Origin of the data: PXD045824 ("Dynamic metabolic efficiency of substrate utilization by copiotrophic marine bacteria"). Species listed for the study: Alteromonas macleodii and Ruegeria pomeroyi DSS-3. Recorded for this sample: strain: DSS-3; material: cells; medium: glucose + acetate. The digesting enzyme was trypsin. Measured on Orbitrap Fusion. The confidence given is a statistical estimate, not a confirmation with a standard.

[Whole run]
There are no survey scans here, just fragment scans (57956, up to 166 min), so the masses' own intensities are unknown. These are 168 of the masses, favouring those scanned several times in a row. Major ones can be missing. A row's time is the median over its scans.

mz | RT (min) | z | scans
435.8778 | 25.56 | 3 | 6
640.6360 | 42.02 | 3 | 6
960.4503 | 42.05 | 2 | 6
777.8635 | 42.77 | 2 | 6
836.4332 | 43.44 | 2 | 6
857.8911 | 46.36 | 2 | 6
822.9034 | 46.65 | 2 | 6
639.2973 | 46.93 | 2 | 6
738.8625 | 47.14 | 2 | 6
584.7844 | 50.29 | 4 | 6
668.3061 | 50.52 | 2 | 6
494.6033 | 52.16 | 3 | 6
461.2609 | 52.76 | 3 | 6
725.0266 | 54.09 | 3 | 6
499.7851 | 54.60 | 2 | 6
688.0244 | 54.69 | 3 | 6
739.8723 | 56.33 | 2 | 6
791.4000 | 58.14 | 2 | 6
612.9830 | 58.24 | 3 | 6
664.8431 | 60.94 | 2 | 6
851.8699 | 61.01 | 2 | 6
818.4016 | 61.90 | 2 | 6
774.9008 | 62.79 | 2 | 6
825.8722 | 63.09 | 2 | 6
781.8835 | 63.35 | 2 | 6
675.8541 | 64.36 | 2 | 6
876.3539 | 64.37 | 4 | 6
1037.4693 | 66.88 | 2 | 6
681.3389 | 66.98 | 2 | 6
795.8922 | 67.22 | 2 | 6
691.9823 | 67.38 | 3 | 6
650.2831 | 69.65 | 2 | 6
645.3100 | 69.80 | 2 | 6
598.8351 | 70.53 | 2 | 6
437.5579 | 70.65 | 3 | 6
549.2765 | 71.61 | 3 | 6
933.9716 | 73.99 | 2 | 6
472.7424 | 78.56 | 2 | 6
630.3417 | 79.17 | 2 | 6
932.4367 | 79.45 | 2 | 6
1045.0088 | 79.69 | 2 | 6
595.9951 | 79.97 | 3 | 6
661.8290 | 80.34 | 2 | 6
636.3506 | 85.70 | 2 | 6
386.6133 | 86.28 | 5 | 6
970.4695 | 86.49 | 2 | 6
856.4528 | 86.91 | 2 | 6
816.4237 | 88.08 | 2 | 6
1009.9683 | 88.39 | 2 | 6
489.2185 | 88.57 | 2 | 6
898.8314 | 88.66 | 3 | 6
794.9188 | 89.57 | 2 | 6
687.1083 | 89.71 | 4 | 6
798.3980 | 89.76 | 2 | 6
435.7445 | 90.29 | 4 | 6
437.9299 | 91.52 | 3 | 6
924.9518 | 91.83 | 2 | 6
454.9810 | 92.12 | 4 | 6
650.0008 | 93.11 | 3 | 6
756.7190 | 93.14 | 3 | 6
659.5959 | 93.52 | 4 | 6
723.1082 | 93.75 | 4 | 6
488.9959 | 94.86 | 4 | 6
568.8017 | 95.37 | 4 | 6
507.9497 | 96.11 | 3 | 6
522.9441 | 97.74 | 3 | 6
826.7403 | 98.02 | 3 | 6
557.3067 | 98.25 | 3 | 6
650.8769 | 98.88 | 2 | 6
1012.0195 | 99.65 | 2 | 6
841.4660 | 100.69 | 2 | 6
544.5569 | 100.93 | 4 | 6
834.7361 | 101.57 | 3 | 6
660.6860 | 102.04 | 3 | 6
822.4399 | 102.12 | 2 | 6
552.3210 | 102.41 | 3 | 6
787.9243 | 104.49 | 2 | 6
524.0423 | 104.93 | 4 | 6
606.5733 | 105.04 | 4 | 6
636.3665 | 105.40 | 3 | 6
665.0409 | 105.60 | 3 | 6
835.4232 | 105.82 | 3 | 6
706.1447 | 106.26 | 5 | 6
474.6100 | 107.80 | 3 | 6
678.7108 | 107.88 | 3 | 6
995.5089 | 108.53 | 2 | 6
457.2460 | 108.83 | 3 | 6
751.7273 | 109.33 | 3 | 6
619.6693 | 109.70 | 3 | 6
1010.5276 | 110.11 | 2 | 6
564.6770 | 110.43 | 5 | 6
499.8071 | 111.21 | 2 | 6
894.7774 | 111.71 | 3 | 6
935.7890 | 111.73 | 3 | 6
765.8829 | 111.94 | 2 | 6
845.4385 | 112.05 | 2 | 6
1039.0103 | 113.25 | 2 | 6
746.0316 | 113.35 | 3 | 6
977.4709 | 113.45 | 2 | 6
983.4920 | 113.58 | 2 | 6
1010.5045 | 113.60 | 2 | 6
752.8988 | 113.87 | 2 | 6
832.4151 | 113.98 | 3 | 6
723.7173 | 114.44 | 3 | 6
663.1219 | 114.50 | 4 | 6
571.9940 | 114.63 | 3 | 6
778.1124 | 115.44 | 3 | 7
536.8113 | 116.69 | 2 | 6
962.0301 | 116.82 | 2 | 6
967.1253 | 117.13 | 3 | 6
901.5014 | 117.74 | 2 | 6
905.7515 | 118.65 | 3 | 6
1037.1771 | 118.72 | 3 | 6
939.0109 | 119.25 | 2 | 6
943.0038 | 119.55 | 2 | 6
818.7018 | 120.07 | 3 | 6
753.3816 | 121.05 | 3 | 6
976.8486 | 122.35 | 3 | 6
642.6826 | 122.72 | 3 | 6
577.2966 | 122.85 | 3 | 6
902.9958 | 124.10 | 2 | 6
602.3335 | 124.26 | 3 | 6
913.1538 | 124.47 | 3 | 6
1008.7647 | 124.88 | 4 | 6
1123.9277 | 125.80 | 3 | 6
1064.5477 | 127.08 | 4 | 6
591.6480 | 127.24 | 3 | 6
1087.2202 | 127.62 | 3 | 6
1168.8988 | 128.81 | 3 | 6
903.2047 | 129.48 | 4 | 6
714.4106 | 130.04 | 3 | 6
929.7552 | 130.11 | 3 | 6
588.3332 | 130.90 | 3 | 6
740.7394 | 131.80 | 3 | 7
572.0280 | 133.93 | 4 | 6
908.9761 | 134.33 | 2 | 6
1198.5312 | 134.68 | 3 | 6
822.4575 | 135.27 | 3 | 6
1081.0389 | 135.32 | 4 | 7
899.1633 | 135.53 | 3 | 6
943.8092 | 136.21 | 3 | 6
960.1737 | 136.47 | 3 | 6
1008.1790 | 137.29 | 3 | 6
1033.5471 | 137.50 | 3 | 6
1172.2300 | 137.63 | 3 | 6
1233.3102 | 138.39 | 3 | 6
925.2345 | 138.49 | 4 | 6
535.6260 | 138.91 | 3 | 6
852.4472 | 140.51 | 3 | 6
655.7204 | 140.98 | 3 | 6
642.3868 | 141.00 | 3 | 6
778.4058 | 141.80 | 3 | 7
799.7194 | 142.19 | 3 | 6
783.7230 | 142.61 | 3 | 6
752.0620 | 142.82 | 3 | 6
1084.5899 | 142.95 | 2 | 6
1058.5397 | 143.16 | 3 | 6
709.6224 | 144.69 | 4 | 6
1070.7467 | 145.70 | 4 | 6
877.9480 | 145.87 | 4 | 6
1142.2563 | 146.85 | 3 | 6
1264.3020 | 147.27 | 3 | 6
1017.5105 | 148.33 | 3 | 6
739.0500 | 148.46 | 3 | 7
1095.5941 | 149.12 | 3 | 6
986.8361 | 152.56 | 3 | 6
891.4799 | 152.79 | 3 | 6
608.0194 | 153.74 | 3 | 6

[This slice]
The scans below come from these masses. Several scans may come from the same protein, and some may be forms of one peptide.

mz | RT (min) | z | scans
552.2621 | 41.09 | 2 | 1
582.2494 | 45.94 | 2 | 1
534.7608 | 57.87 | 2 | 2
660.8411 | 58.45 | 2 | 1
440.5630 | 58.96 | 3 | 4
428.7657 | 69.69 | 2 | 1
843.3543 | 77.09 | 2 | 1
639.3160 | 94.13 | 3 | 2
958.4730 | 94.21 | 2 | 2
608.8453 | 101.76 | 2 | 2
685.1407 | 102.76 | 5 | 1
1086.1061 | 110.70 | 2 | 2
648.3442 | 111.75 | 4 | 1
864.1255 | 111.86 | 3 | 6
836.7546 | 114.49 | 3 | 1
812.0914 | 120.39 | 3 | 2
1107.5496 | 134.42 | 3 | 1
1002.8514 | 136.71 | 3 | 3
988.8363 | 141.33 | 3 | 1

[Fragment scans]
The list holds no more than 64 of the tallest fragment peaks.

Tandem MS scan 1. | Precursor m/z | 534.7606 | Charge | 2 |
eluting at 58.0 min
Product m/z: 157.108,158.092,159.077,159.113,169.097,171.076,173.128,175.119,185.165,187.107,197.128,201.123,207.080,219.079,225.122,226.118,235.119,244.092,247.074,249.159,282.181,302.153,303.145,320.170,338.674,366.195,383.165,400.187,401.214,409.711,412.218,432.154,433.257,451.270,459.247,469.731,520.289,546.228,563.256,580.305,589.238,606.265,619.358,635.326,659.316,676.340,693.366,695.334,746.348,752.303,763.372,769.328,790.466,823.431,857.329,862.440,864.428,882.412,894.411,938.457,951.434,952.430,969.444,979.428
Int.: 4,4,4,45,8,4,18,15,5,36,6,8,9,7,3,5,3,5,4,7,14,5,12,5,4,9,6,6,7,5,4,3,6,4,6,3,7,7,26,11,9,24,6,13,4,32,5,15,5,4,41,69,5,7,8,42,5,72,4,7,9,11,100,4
Potential peptides:
* VSLYRQDMG (prob. 99%)
Labelled peaks: 969.444 y8+, 882.412 y7+, 769.328 y6+, 159.113 a2+, 862.440 b7+, 187.107 b2+, 563.256 int YRQD, 606.265 y5+, 173.128 int SL-CO, 282.181 b3-H2O+, 952.430 y8-H2O+ M+1, 951.434 y8-H2O+, 589.238 y5-NH3+, 207.080 y2+, 201.123 int SL, 169.097 b2-H2O+, 219.079 int DM-CO, 520.289 int SLYR, 619.358 b5+, 433.257 int LYR, 320.170 int YR, 244.092 int QD, 752.303 y6-NH3+, 247.074 int DM, 432.154 y4-H2O+

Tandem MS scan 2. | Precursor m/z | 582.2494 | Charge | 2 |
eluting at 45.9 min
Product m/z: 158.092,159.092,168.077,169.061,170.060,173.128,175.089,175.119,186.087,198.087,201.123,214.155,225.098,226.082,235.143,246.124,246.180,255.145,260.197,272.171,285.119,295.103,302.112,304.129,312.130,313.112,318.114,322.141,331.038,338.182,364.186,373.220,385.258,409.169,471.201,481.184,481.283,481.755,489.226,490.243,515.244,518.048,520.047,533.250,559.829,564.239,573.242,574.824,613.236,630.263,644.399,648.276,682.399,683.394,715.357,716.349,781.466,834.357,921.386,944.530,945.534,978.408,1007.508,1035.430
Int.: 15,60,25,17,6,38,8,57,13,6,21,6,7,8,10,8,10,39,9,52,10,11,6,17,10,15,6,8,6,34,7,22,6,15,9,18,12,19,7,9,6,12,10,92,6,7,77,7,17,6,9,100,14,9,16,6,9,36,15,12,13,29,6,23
Potential peptides:
* QGGSWDC[+57.0215]TPR (prob. 99%)
Labelled peaks: 648.276 y5+, 533.250 y4+, 573.242 prec-H2O++, 159.092 W immonium, 175.119 y1+, 272.171 y2+, 255.145 y2-NH3+, 834.357 y6+, 978.408 y8+, 168.077 b2-H2O+, 1035.430 y9+, 373.220 y3+, 169.061 b2-NH3+, 613.236 b6-H2O+, 158.092 a2+, 921.386 y7+, 313.112 b4-NH3+, 409.169 y6-NH3++, 186.087 b2+, 312.130 b4-H2O+, 226.082 b3-NH3+, 225.098 b3-H2O+, 302.112 int WD, 630.263 y5-H2O+, 515.244 y4-H2O+

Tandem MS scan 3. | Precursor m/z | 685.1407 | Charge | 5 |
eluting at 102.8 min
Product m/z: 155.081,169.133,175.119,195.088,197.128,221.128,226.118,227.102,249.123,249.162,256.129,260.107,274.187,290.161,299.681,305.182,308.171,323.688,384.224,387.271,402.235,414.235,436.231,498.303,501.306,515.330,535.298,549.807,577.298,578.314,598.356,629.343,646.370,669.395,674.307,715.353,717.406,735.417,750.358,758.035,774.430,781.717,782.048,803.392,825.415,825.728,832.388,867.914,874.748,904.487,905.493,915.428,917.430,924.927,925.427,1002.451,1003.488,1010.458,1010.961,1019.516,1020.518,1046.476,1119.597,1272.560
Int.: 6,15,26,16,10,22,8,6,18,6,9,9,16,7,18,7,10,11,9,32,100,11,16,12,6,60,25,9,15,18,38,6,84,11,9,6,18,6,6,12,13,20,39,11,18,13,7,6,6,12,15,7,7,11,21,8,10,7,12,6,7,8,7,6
Potential peptides: no confident match
Part of the spectrum fits: VAKDYPEVELSHMYADNGAMQLVR/4 at m/z 684.83, with 175.119 y1+, 274.187 y2+, 387.271 y3+, 414.235 b4+, 515.330 y4+, 577.298 b5+, 646.370 y5+, 717.406 y6+, 774.430 y7+, 803.392 b7+

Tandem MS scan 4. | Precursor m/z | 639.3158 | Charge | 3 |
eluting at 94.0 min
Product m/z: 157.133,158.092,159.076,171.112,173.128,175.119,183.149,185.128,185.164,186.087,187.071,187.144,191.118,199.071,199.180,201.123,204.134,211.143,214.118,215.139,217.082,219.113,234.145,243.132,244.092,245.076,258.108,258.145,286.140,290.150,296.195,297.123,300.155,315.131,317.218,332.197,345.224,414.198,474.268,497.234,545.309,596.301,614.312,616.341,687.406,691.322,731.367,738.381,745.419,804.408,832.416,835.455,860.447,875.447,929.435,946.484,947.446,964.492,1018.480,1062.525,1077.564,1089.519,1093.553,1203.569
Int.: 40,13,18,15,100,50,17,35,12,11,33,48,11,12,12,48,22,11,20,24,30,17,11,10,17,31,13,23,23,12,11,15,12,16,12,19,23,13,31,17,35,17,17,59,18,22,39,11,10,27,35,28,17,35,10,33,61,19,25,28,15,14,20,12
Potential peptides:
* SLGADAVVNAADTDAAEAVR (prob. 99%)
Labelled peaks: 173.128 a2+, 947.446 y9+, 616.341 y6+, 175.119 y1+, 201.123 b2+, 731.367 y7+, 545.309 y5+, 832.416 y8+, 187.071 int AD, 474.268 y4+, 217.082 int DT, 1018.480 y10+, 345.224 y3+, 258.145 b3+, 286.140 int DAV, 214.118 int VN, 159.076 int AD-CO, 244.092 int GAD, 497.234 b6-H2O+, 596.301 b7-H2O+, 614.312 b7+, 315.131 int GADA, 171.112 int LG, 1089.519 y11+, 158.092 y1-NH3+, 258.108 int ADA, 199.071 int DT-H2O, 1203.569 y12+, 300.155 int EAV, 186.087 int NA, 929.435 y9-H2O+

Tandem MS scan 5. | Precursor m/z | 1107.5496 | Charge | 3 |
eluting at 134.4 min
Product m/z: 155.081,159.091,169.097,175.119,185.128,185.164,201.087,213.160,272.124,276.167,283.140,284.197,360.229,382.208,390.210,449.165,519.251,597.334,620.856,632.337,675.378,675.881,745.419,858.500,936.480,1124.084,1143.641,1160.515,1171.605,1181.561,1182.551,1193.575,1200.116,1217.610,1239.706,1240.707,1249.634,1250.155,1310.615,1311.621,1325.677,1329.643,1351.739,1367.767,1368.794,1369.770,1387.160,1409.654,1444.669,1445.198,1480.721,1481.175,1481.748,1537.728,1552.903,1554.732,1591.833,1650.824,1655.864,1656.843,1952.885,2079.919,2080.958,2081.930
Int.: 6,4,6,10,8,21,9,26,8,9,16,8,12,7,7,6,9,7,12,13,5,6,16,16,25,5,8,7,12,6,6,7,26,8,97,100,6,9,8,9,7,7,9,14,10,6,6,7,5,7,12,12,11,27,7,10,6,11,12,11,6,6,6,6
Potential peptides: none found

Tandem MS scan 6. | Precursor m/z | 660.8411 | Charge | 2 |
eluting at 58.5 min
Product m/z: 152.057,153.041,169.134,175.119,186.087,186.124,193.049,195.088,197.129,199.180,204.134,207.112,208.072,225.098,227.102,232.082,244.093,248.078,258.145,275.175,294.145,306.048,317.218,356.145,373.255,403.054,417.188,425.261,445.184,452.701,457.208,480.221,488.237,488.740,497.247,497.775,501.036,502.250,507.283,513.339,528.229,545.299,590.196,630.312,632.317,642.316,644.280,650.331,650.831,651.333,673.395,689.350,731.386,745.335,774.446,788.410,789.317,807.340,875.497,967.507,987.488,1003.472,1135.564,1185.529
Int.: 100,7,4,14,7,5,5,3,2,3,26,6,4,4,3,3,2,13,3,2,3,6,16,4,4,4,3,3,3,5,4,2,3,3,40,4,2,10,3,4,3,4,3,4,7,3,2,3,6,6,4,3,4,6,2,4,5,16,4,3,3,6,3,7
Potential peptides:
* YGSHTFNPVIGK via the M+1 peak (prob. 99%)
Labelled peaks: 204.134 y2+, 807.340 b7+, 317.218 y3+, 651.333 prec-H2O++, 1003.472 b9+, 186.124 y2-H2O+, 452.701 b8++, 513.339 y5+, 875.497 y8+, 497.775 y9-H2O++, 417.188 a4+, 445.184 b4+, 774.446 y7+

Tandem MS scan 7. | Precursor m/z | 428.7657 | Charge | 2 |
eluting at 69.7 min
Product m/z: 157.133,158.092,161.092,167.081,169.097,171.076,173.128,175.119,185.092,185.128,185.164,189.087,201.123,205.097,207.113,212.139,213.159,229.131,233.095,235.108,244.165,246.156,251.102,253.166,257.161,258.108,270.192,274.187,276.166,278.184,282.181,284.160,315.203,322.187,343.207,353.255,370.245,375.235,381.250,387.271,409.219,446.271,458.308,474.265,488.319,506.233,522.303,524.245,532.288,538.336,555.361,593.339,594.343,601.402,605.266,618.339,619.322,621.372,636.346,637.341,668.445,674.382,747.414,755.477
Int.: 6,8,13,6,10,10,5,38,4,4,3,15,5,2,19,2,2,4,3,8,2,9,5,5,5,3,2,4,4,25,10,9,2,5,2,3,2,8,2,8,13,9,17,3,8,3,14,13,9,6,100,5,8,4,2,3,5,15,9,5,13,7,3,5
Potential peptides:
* TSLPALVR (prob. 99%)
Labelled peaks: 555.361 y5+, 175.119 y1+, 278.184 y5++, 458.308 y4+, 189.087 b2+, 161.092 a2+, 668.445 y6+, 171.076 b2-H2O+, 282.181 int LPA, 169.097 int PA, 284.160 b3-H2O+, 158.092 y1-NH3+, 387.271 y3+, 157.133 int AL-CO, 538.336 y5-NH3+, 257.161 y2-NH3+, 755.477 y7+, 201.123 int SL, 173.128 int SL-CO, 274.187 y2+, 185.128 int AL, 185.164 int LV-CO, 381.250 int PALV, 370.245 y3-NH3+, 213.159 int LV

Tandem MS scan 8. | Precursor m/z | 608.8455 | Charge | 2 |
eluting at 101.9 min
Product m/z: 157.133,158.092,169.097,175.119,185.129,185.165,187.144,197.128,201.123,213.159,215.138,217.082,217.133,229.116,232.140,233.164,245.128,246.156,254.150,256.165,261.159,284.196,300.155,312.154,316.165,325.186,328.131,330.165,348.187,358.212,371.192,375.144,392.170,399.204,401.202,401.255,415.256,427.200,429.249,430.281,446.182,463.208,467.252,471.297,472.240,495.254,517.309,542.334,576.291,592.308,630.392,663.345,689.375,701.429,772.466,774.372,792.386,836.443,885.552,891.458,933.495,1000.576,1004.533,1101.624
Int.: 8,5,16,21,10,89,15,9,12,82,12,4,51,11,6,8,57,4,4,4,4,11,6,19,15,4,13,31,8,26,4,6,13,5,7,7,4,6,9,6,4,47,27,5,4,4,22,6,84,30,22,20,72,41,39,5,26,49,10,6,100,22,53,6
Potential peptides:
* VIAPFILAC[+57.0215]GR (prob. 99%)
Labelled peaks: 933.495 y8+, 185.165 a2+, 576.291 y5+, 213.159 b2+, 689.375 y6+, 245.128 int PF, 1004.533 y9+, 217.133 int PF-CO, 836.443 y7+, 463.208 y4+, 467.252 y8++, 358.212 int PFI, 175.119 y1+, 169.097 int AP, 316.165 int APF, 392.170 y3+, 284.196 b3+, 185.129 int IA, 429.249 int IAPF, 157.133 int IA-CO, 233.164 int FI-CO, 375.144 y3-NH3+, 542.334 int PFILA, 232.140 y2+, 158.092 y1-NH3+, 471.297 int PFIL, 446.182 y4-NH3+, 261.159 int FI
Looks chimeric with: LTDLAAISALAR/2 at m/z 607.86, with 215.138 b2+, 246.156 y2+, 330.165 b3+, 517.309 y5+, 630.392 y6+, 701.429 y7+, 772.466 y8+, 885.552 y9+, 1000.576 y10+, 1101.624 y11+

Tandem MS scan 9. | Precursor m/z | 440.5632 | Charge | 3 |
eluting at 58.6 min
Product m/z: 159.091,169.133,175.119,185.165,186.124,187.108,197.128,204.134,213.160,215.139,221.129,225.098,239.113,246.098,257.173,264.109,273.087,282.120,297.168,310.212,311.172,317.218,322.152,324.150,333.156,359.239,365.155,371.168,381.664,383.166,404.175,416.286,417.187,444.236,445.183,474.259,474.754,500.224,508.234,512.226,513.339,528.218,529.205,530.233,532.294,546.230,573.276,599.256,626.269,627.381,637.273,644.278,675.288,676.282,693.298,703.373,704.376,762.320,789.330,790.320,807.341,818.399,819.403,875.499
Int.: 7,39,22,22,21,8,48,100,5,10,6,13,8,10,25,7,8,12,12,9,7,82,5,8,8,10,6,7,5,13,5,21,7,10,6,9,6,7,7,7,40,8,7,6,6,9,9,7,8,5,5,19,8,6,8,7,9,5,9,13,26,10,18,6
Potential peptides:
* YGSHTFNPVIGK (prob. 99%)
Labelled peaks: 204.134 y2+, 317.218 y3+, 197.128 int PV, 513.339 y5+, 169.133 int PV-CO, 807.341 b7+, 257.173 y5++, 185.165 int VI-CO, 186.124 y2-H2O+, 416.286 y4+, 790.320 b7-NH3+, 225.098 int SH, 383.166 int GSHT, 282.120 int GSH, 310.212 int PVI, 546.230 b5+, 789.330 b7-H2O+, 528.218 b5-H2O+, 239.113 int HT, 675.288 b6-H2O+, 693.298 b6+, 187.108 y2-NH3+, 264.109 int GSH-H2O, 417.187 a4+, 311.172 int NPV, 500.224 int HTFN, 445.183 b4+, 875.499 y8+, 213.160 int VI, 627.381 y6+, 404.175 b7++

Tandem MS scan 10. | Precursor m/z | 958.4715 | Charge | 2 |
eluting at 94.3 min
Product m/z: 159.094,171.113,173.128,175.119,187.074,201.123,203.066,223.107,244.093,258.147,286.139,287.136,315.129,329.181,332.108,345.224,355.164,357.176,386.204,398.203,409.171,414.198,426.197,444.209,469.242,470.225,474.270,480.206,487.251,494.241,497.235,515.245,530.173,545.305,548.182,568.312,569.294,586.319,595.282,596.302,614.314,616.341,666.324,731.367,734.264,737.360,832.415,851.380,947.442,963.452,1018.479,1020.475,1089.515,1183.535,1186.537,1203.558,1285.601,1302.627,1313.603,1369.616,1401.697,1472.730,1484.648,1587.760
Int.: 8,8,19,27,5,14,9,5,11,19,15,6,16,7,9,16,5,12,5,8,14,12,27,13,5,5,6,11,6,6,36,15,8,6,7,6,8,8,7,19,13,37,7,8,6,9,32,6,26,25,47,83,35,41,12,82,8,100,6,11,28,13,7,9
The same neutral mass as scan 4, in a different charge state and at about the same time. The peaks in common include scan 4's y5+, y6+, y7+, y8+, y9+, y10+, y11+ and y12+.
Potential peptides:
* SLGADAVVNAADTDAAEAVR (prob. 99%)
Labelled peaks: 1302.627 y13+, 1203.558 y12+, 1018.479 y10+, 616.341 y6+, 497.235 b6-H2O+, 1089.515 y11+, 832.415 y8+, 1401.697 y14+, 175.119 y1+, 426.197 b5-H2O+, 947.442 y9+, 258.147 b3+, 173.128 a2+, 596.302 b7-H2O+, 345.224 y3+, 315.129 int GADA, 286.139 int DAV, 515.245 b6+, 201.123 b2+, 614.314 b7+, 444.209 b5+, 1472.730 y15+, 1186.537 y12-NH3+, 357.176 int LGAD, 244.093 int GAD, 332.108 int DTD, 1587.760 y16+, 1285.601 y13-NH3+, 731.367 y7+, 586.319 a7+, 171.113 int LG, 329.181 b4+, 545.305 y5+, 474.270 y4+, 487.251 a6+

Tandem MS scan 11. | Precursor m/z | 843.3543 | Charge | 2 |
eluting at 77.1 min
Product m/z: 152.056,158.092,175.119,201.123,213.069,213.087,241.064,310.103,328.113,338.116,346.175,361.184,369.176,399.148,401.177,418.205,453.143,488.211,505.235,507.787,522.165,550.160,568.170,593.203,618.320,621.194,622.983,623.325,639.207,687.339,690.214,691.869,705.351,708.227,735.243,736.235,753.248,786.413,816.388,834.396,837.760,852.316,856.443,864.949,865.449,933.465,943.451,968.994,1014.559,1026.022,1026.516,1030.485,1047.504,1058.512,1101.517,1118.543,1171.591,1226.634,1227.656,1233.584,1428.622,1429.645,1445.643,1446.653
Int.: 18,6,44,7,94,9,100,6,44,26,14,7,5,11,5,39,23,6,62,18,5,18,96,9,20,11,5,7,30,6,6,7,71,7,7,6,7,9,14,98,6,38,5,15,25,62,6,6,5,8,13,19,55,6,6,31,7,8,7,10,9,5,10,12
Potential peptides: no peptide assigned

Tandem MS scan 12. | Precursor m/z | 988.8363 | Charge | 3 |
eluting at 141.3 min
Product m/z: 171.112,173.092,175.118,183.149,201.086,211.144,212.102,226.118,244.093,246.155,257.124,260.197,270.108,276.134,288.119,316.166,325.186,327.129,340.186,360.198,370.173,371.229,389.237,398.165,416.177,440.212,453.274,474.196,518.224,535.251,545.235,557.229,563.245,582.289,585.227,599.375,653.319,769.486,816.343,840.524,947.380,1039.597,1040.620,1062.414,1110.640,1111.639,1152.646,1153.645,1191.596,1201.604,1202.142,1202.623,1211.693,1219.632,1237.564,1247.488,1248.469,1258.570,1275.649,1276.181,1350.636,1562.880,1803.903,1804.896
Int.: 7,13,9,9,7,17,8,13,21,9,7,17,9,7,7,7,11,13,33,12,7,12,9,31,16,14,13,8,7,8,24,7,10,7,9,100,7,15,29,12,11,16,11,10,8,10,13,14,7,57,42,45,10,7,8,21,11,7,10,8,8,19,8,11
Potential peptides: no reliable match

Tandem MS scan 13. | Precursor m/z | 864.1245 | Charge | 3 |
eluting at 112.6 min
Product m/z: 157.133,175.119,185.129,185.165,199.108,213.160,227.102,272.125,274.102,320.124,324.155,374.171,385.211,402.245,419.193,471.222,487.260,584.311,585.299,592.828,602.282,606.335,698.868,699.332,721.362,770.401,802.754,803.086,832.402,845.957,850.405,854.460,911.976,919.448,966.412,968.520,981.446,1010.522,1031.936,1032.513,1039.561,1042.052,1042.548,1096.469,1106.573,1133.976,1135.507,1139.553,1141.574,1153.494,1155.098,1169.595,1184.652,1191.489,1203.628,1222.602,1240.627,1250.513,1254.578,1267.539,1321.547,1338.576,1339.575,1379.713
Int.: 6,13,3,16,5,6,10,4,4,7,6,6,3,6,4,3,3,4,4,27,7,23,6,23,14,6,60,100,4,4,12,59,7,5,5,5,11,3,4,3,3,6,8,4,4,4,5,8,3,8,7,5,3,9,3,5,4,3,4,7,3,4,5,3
Potential peptides:
* AIPPEFLDPTLPDGSANPLSQVRR (prob. 90%)
Labelled peaks: 803.086 y22+++ M+1, 802.754 y22+++, 854.460 y16++, 592.828 y11++, 699.332 int PPEFLD, 175.119 y1+, 1042.548 y19++ M+1, 1155.098 y21++, 602.282 int PEFLD, 911.976 y17++, 698.868 y13++, 157.133 a2+, 770.401 y21+++, 374.171 int PEF, 324.155 int PPE, 1042.052 y19++, 968.520 y18++, 584.311 y11-NH3++, 1106.573 y20++, 471.222 int PPEF, 185.129 b2+, 1184.652 y11+, 1379.713 y13-NH3+, 1203.628 y22++

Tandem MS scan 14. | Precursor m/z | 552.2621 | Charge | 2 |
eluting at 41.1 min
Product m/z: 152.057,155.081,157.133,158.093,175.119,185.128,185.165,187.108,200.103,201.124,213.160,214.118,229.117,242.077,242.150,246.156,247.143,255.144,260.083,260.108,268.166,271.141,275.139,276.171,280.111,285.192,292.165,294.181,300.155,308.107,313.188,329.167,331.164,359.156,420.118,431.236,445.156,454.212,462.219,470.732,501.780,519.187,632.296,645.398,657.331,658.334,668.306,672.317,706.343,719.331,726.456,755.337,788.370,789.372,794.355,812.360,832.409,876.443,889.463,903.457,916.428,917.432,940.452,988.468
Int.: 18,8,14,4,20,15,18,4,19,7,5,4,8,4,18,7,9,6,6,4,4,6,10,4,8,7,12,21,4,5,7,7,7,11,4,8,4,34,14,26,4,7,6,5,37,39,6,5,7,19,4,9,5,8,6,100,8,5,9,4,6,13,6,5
Potential peptides:
* YKGSDVC[+57.0215]FK (prob. 99%)
Labelled peaks: 812.360 y7+, 454.212 y3+, 470.732 y8++, 294.181 y2+, 462.219 y8-NH3++, 292.165 b2+, 359.156 int GSDV, 275.139 b2-NH3+, 755.337 y6+, 940.452 y8+, 668.306 y5+, 794.355 y7-H2O+, 276.171 y2-H2O+
Looks chimeric with: LAGAMPEGQAR/2 at m/z 550.78, with 175.119 y1+, 185.128 b2+, 242.150 b3+, 246.156 y2+, 313.188 b4+, 431.236 y4+, 657.331 y6+, 788.370 y7+, 916.428 y9+

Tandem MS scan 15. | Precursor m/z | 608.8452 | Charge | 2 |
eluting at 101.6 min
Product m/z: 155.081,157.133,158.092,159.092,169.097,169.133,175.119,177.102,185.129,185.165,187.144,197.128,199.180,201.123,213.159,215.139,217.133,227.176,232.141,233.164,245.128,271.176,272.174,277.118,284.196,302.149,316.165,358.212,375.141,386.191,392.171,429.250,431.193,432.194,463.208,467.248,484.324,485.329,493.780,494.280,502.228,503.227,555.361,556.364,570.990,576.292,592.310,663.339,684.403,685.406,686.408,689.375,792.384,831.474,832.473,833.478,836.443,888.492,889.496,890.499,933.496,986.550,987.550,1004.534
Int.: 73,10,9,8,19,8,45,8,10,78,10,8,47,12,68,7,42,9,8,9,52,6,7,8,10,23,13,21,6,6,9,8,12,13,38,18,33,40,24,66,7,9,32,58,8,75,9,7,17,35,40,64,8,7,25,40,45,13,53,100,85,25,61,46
The same precursor as scan 8 and at about the same time. The peaks in common include scan 8's y3+, y4+, y5+, y6+, y7+, y8+, y8++ and y9+.
Potential peptides:
* VIAPFILAC[+57.0215]GR (prob. 99%)
Labelled peaks: 933.496 y8+, 185.165 a2+, 576.292 y5+, 213.159 b2+, 689.375 y6+, 1004.534 y9+, 836.443 y7+, 175.119 y1+, 463.208 y4+, 358.212 int PFI, 467.248 y8++, 316.165 int APF, 284.196 b3+, 158.092 y1-NH3+, 392.171 y3+, 232.141 y2+, 429.250 int IAPF, 375.141 y3-NH3+

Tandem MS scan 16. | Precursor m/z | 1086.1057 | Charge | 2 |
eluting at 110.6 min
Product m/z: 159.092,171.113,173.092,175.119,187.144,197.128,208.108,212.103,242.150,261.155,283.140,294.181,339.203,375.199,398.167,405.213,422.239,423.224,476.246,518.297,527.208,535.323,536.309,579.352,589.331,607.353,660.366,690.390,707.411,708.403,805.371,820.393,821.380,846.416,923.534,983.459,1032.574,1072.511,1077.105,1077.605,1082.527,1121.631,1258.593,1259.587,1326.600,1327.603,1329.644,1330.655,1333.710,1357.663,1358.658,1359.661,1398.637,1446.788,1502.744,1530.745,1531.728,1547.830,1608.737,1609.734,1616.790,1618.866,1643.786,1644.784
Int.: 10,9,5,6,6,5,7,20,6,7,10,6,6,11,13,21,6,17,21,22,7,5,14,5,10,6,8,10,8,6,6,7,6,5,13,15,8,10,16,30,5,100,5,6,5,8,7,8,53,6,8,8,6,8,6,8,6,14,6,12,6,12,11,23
Potential peptides:
* QPLTLATLPDPTPGPGEVVLR (prob. 90%)
Labelled peaks: 1121.631 y11+, 1333.710 y13+, 1077.605 prec-NH3++, 212.103 int GPG, 423.224 b4-NH3+, 1077.105 prec-H2O++, 1547.830 y15+, 536.309 b5-NH3+, 923.534 y9+, 1618.866 y16+, 1032.574 b10-H2O+, 1446.788 y14+, 707.411 b7-H2O+, 208.108 b2-H2O+, 339.203 b3+, 422.239 b4-H2O+, 175.119 y1+, 607.353 b6-NH3+, 708.403 b7-NH3+, 173.092 int AT, 535.323 b5-H2O+
Looks chimeric with: LGATTMDRPEWVTANPNADEVYC[+57.0215]ALTNNK/3 at m/z 1084.51, with 171.113 b2+, 242.150 b3+, 261.155 y2+, 375.199 y3+, 476.246 y4+, 589.331 y5+, 660.366 y6+, 820.393 y7+, 846.416 b8+, 983.459 y8+, 1072.511 b10+, 1082.527 y9+, 1258.593 b11+, 1326.600 y11+, 1357.663 b12+, 1608.737 y14+, 1643.786 b15+

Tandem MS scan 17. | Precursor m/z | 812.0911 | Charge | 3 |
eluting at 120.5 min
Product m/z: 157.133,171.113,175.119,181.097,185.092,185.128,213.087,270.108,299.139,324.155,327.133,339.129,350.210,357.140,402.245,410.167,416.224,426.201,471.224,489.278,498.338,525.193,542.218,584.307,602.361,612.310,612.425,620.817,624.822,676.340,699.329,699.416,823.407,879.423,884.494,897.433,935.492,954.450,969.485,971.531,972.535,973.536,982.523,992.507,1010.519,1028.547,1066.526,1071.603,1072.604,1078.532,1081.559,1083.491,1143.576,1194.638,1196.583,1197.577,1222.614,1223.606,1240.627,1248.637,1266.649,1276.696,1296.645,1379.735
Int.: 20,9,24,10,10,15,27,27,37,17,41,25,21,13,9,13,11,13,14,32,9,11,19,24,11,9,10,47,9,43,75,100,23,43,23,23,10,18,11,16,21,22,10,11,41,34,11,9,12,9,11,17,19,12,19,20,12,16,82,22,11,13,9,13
Against scan 13, the neutral mass is about 156.10 Da lighter. Shared peaks include scan 13's b2+ and y1+. Moved by the same mass, divided by the ion's charge: scan 13's y11+ to 1028.547 (y10+ here), y13++ to 620.817 (y12++ here).
Potential peptides:
* AIPPEFLDPTLPDGSANPLSQVR (prob. 99%)
Labelled peaks: 699.416 y6+, 1240.627 y12+, 699.329 int PPEFLD, 620.817 y12++, 1028.547 y10+, 489.278 y4+, 213.087 int DP, 270.108 int PDG, 175.119 y1+, 584.307 int PPEFL, 884.494 y8+, 350.210 y6++, 157.133 a2+, 1143.576 y11+, 542.218 int PDGSAN, 324.155 int PPE, 1223.606 y12-NH3+, 971.531 y9+, 185.128 b2+, 471.224 int PPEF, 357.140 int PDGS, 1222.614 y12-H2O+, 1194.638 b11+, 602.361 y5+, 1081.559 b10+, 185.092 int DP-CO, 402.245 y3+

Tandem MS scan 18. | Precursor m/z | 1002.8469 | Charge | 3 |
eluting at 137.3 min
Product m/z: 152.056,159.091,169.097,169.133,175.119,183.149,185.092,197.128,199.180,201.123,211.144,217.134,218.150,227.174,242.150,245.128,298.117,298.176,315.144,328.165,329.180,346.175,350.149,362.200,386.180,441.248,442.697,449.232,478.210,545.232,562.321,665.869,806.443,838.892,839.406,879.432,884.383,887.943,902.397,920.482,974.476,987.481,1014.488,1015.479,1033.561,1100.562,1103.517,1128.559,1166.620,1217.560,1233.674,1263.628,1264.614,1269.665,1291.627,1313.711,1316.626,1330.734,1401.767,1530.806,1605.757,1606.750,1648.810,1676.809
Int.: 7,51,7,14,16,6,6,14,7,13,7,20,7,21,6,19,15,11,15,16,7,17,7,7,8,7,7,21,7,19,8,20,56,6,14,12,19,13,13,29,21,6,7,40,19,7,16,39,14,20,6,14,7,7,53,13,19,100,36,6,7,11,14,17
Potential peptides: no reliable match

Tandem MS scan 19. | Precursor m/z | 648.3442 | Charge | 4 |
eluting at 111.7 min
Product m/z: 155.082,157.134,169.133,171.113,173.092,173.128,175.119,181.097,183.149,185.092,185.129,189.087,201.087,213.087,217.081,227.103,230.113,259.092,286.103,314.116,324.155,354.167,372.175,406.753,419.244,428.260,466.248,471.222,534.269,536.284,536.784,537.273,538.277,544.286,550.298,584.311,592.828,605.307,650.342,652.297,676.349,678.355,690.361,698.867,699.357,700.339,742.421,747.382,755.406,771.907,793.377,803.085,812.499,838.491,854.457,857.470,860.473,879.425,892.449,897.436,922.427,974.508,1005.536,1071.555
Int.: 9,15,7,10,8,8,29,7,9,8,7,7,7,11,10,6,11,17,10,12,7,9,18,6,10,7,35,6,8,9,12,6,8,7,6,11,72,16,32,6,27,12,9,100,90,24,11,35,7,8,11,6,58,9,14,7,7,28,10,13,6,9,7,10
The same neutral mass as scan 13, at another charge. Recurring here: scan 13's b2+, y1+, y11++, y13++ and y16++.
Potential peptides:
* AIPPEFLDPTLPDGSANPLSQVRR (prob. 90%)
Labelled peaks: 698.867 y13++, 592.828 y11++, 466.248 y13+++, 650.342 y12++, 175.119 y1+, 157.134 a2+, 854.457 y16++, 584.311 y11-NH3++, 690.361 y13-NH3++, 838.491 y7-NH3+, 185.129 b2+, 755.406 y14++, 324.155 int PPE, 428.260 y7++, 471.222 int PPEF
Looks chimeric with: SESVGIIGAGPGGLAAADMLR/3 at m/z 648.01, with 217.081 b2+, 419.244 y3+, 534.269 y4+, 605.307 y5+, 676.349 y6+, 747.382 y7+, 974.508 y10+, 1071.555 y11+

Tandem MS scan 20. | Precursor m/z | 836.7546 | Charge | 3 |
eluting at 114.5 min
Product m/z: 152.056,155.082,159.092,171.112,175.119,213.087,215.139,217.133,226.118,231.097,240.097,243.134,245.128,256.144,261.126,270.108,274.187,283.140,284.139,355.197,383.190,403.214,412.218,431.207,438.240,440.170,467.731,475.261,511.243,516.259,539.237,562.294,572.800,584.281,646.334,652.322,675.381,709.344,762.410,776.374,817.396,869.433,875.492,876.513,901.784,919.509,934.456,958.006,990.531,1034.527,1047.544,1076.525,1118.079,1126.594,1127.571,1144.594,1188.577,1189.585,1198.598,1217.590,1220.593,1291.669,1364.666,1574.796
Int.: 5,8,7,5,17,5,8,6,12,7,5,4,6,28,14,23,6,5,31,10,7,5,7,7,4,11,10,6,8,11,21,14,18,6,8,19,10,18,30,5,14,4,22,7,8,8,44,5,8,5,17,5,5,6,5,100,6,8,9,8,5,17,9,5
Potential peptides:
* NGMHVLGPQPWFPGDISLSAQTR (prob. 99%)
Labelled peaks: 1144.594 y11+, 934.456 b9+, 284.139 int PW, 762.410 y7+, 256.144 int PW-CO, 270.108 int PGD, 875.492 y8+, 539.237 b5+, 652.322 b6+, 572.800 y11++, 709.344 b7+, 1291.669 y12+, 175.119 y1+, 1047.544 y10+, 562.294 y5+, 226.118 int PQ, 440.170 b4+, 516.259 b10++, 467.731 b9++, 675.381 y6+, 1364.666 b12+, 990.531 y9+, 1217.590 b11+, 646.334 y12++, 511.243 a5+, 155.082 int GP, 159.092 W immonium, 383.190 int PGDI, 431.207 int PWF, 475.261 y4+, 245.128 int FP, 1126.594 y11-H2O+, 217.133 int FP-CO, 283.140 int GPQ, 171.112 int LG, 1127.571 y11-NH3+, 1574.796 y14+

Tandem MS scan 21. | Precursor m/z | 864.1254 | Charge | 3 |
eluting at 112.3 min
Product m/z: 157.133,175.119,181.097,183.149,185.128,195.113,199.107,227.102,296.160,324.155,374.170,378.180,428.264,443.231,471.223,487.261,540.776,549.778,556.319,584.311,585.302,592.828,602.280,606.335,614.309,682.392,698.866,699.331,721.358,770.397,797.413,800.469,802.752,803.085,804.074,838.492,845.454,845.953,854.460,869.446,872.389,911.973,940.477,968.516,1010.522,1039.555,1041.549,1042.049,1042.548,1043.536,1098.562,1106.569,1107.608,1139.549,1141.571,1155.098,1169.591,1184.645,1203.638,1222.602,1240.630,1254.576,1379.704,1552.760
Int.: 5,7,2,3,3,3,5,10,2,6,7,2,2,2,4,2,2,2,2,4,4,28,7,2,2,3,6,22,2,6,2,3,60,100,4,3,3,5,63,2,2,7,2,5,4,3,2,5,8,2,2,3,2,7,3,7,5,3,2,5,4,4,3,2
Same precursor as scan 13 and at about the same time. Shared peaks include scan 13's y16++, y17++, y18++, y19++, y20++, y21++, y21+++ and y22+++.
Potential peptides:
* AIPPEFLDPTLPDGSANPLSQVRR (prob. 90%)
Labelled peaks: 803.085 y22+++ M+1, 854.460 y16++, 802.752 y22+++, 592.828 y11++, 699.331 int PPEFLD, 1042.548 y19++ M+1, 1155.098 y21++, 175.119 y1+, 374.170 int PEF, 911.973 y17++, 602.280 int PEFLD, 324.155 int PPE, 698.866 y13++, 770.397 y21+++, 157.133 a2+, 1042.049 y19++, 845.953 y16-NH3++, 968.516 y18++, 584.311 y11-NH3++, 471.223 int PPEF, 845.454 y16-H2O++, 1106.569 y20++, 185.128 b2+, 1184.645 y11+, 1379.704 y13-NH3+, 838.492 y7-NH3+, 797.413 y15-NH3++, 428.264 y7++

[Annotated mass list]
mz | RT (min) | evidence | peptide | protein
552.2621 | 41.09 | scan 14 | YKGSDVC[+57.0215]FK | Uncharacterized protein (V5V0I8)
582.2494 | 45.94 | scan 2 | QGGSWDC[+57.0215]TPR | Uncharacterized protein (V5V0I8)
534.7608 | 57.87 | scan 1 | VSLYRQDMG | Tyrosinase domain protein (Q5LTK9)
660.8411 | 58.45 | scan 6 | YGSHTFNPVIGK via the M+1 peak | Uncharacterized protein (V5V0I8)
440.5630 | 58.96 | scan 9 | YGSHTFNPVIGK | Uncharacterized protein (V5V0I8)
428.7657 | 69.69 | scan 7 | TSLPALVR | Uncharacterized protein (V5V0I8)
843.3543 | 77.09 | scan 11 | unassigned | -
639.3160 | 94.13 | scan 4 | SLGADAVVNAADTDAAEAVR | Alcohol dehydrogenase, zinc-containing (Q5LS79)
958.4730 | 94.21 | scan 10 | SLGADAVVNAADTDAAEAVR | Alcohol dehydrogenase, zinc-containing (Q5LS79)
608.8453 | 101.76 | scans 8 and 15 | VIAPFILAC[+57.0215]GR | Alcohol dehydrogenase, zinc-containing (Q5LS79)
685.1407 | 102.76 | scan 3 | unassigned | -
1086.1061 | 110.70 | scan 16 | QPLTLATLPDPTPGPGEVVLR | Alcohol dehydrogenase, zinc-containing (Q5LS79)
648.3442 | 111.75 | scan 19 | AIPPEFLDPTLPDGSANPLSQVRR | Tyrosinase domain protein (Q5LTK9)
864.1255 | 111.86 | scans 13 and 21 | AIPPEFLDPTLPDGSANPLSQVRR | Tyrosinase domain protein (Q5LTK9)
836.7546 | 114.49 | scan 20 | NGMHVLGPQPWFPGDISLSAQTR | Tyrosinase domain protein (Q5LTK9)
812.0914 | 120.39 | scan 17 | AIPPEFLDPTLPDGSANPLSQVR | Tyrosinase domain protein (Q5LTK9)
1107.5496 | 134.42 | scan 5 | unassigned | -
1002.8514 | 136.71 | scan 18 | unassigned | -
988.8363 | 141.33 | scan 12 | unassigned | -

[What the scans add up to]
- Scans 1, 13, 17, 19, 20 and 21: 4 peptides of Tyrosinase domain protein (SPO1405, Q5LTK9). These scans cover residues 132-178 and 479-487 of its 487 residues.
- Scans 2, 6, 7, 9 and 14: 4 peptides of Uncharacterized protein (SPO0504a, V5V0I8). These scans cover residues 55-93 of its 144 residues.
- Scans 4, 8, 10, 15 and 16: 3 peptides of Alcohol dehydrogenase, zinc-containing (SPO1889, Q5LS79). These scans cover residues 11-31, 82-92 and 207-226 of its 347 residues.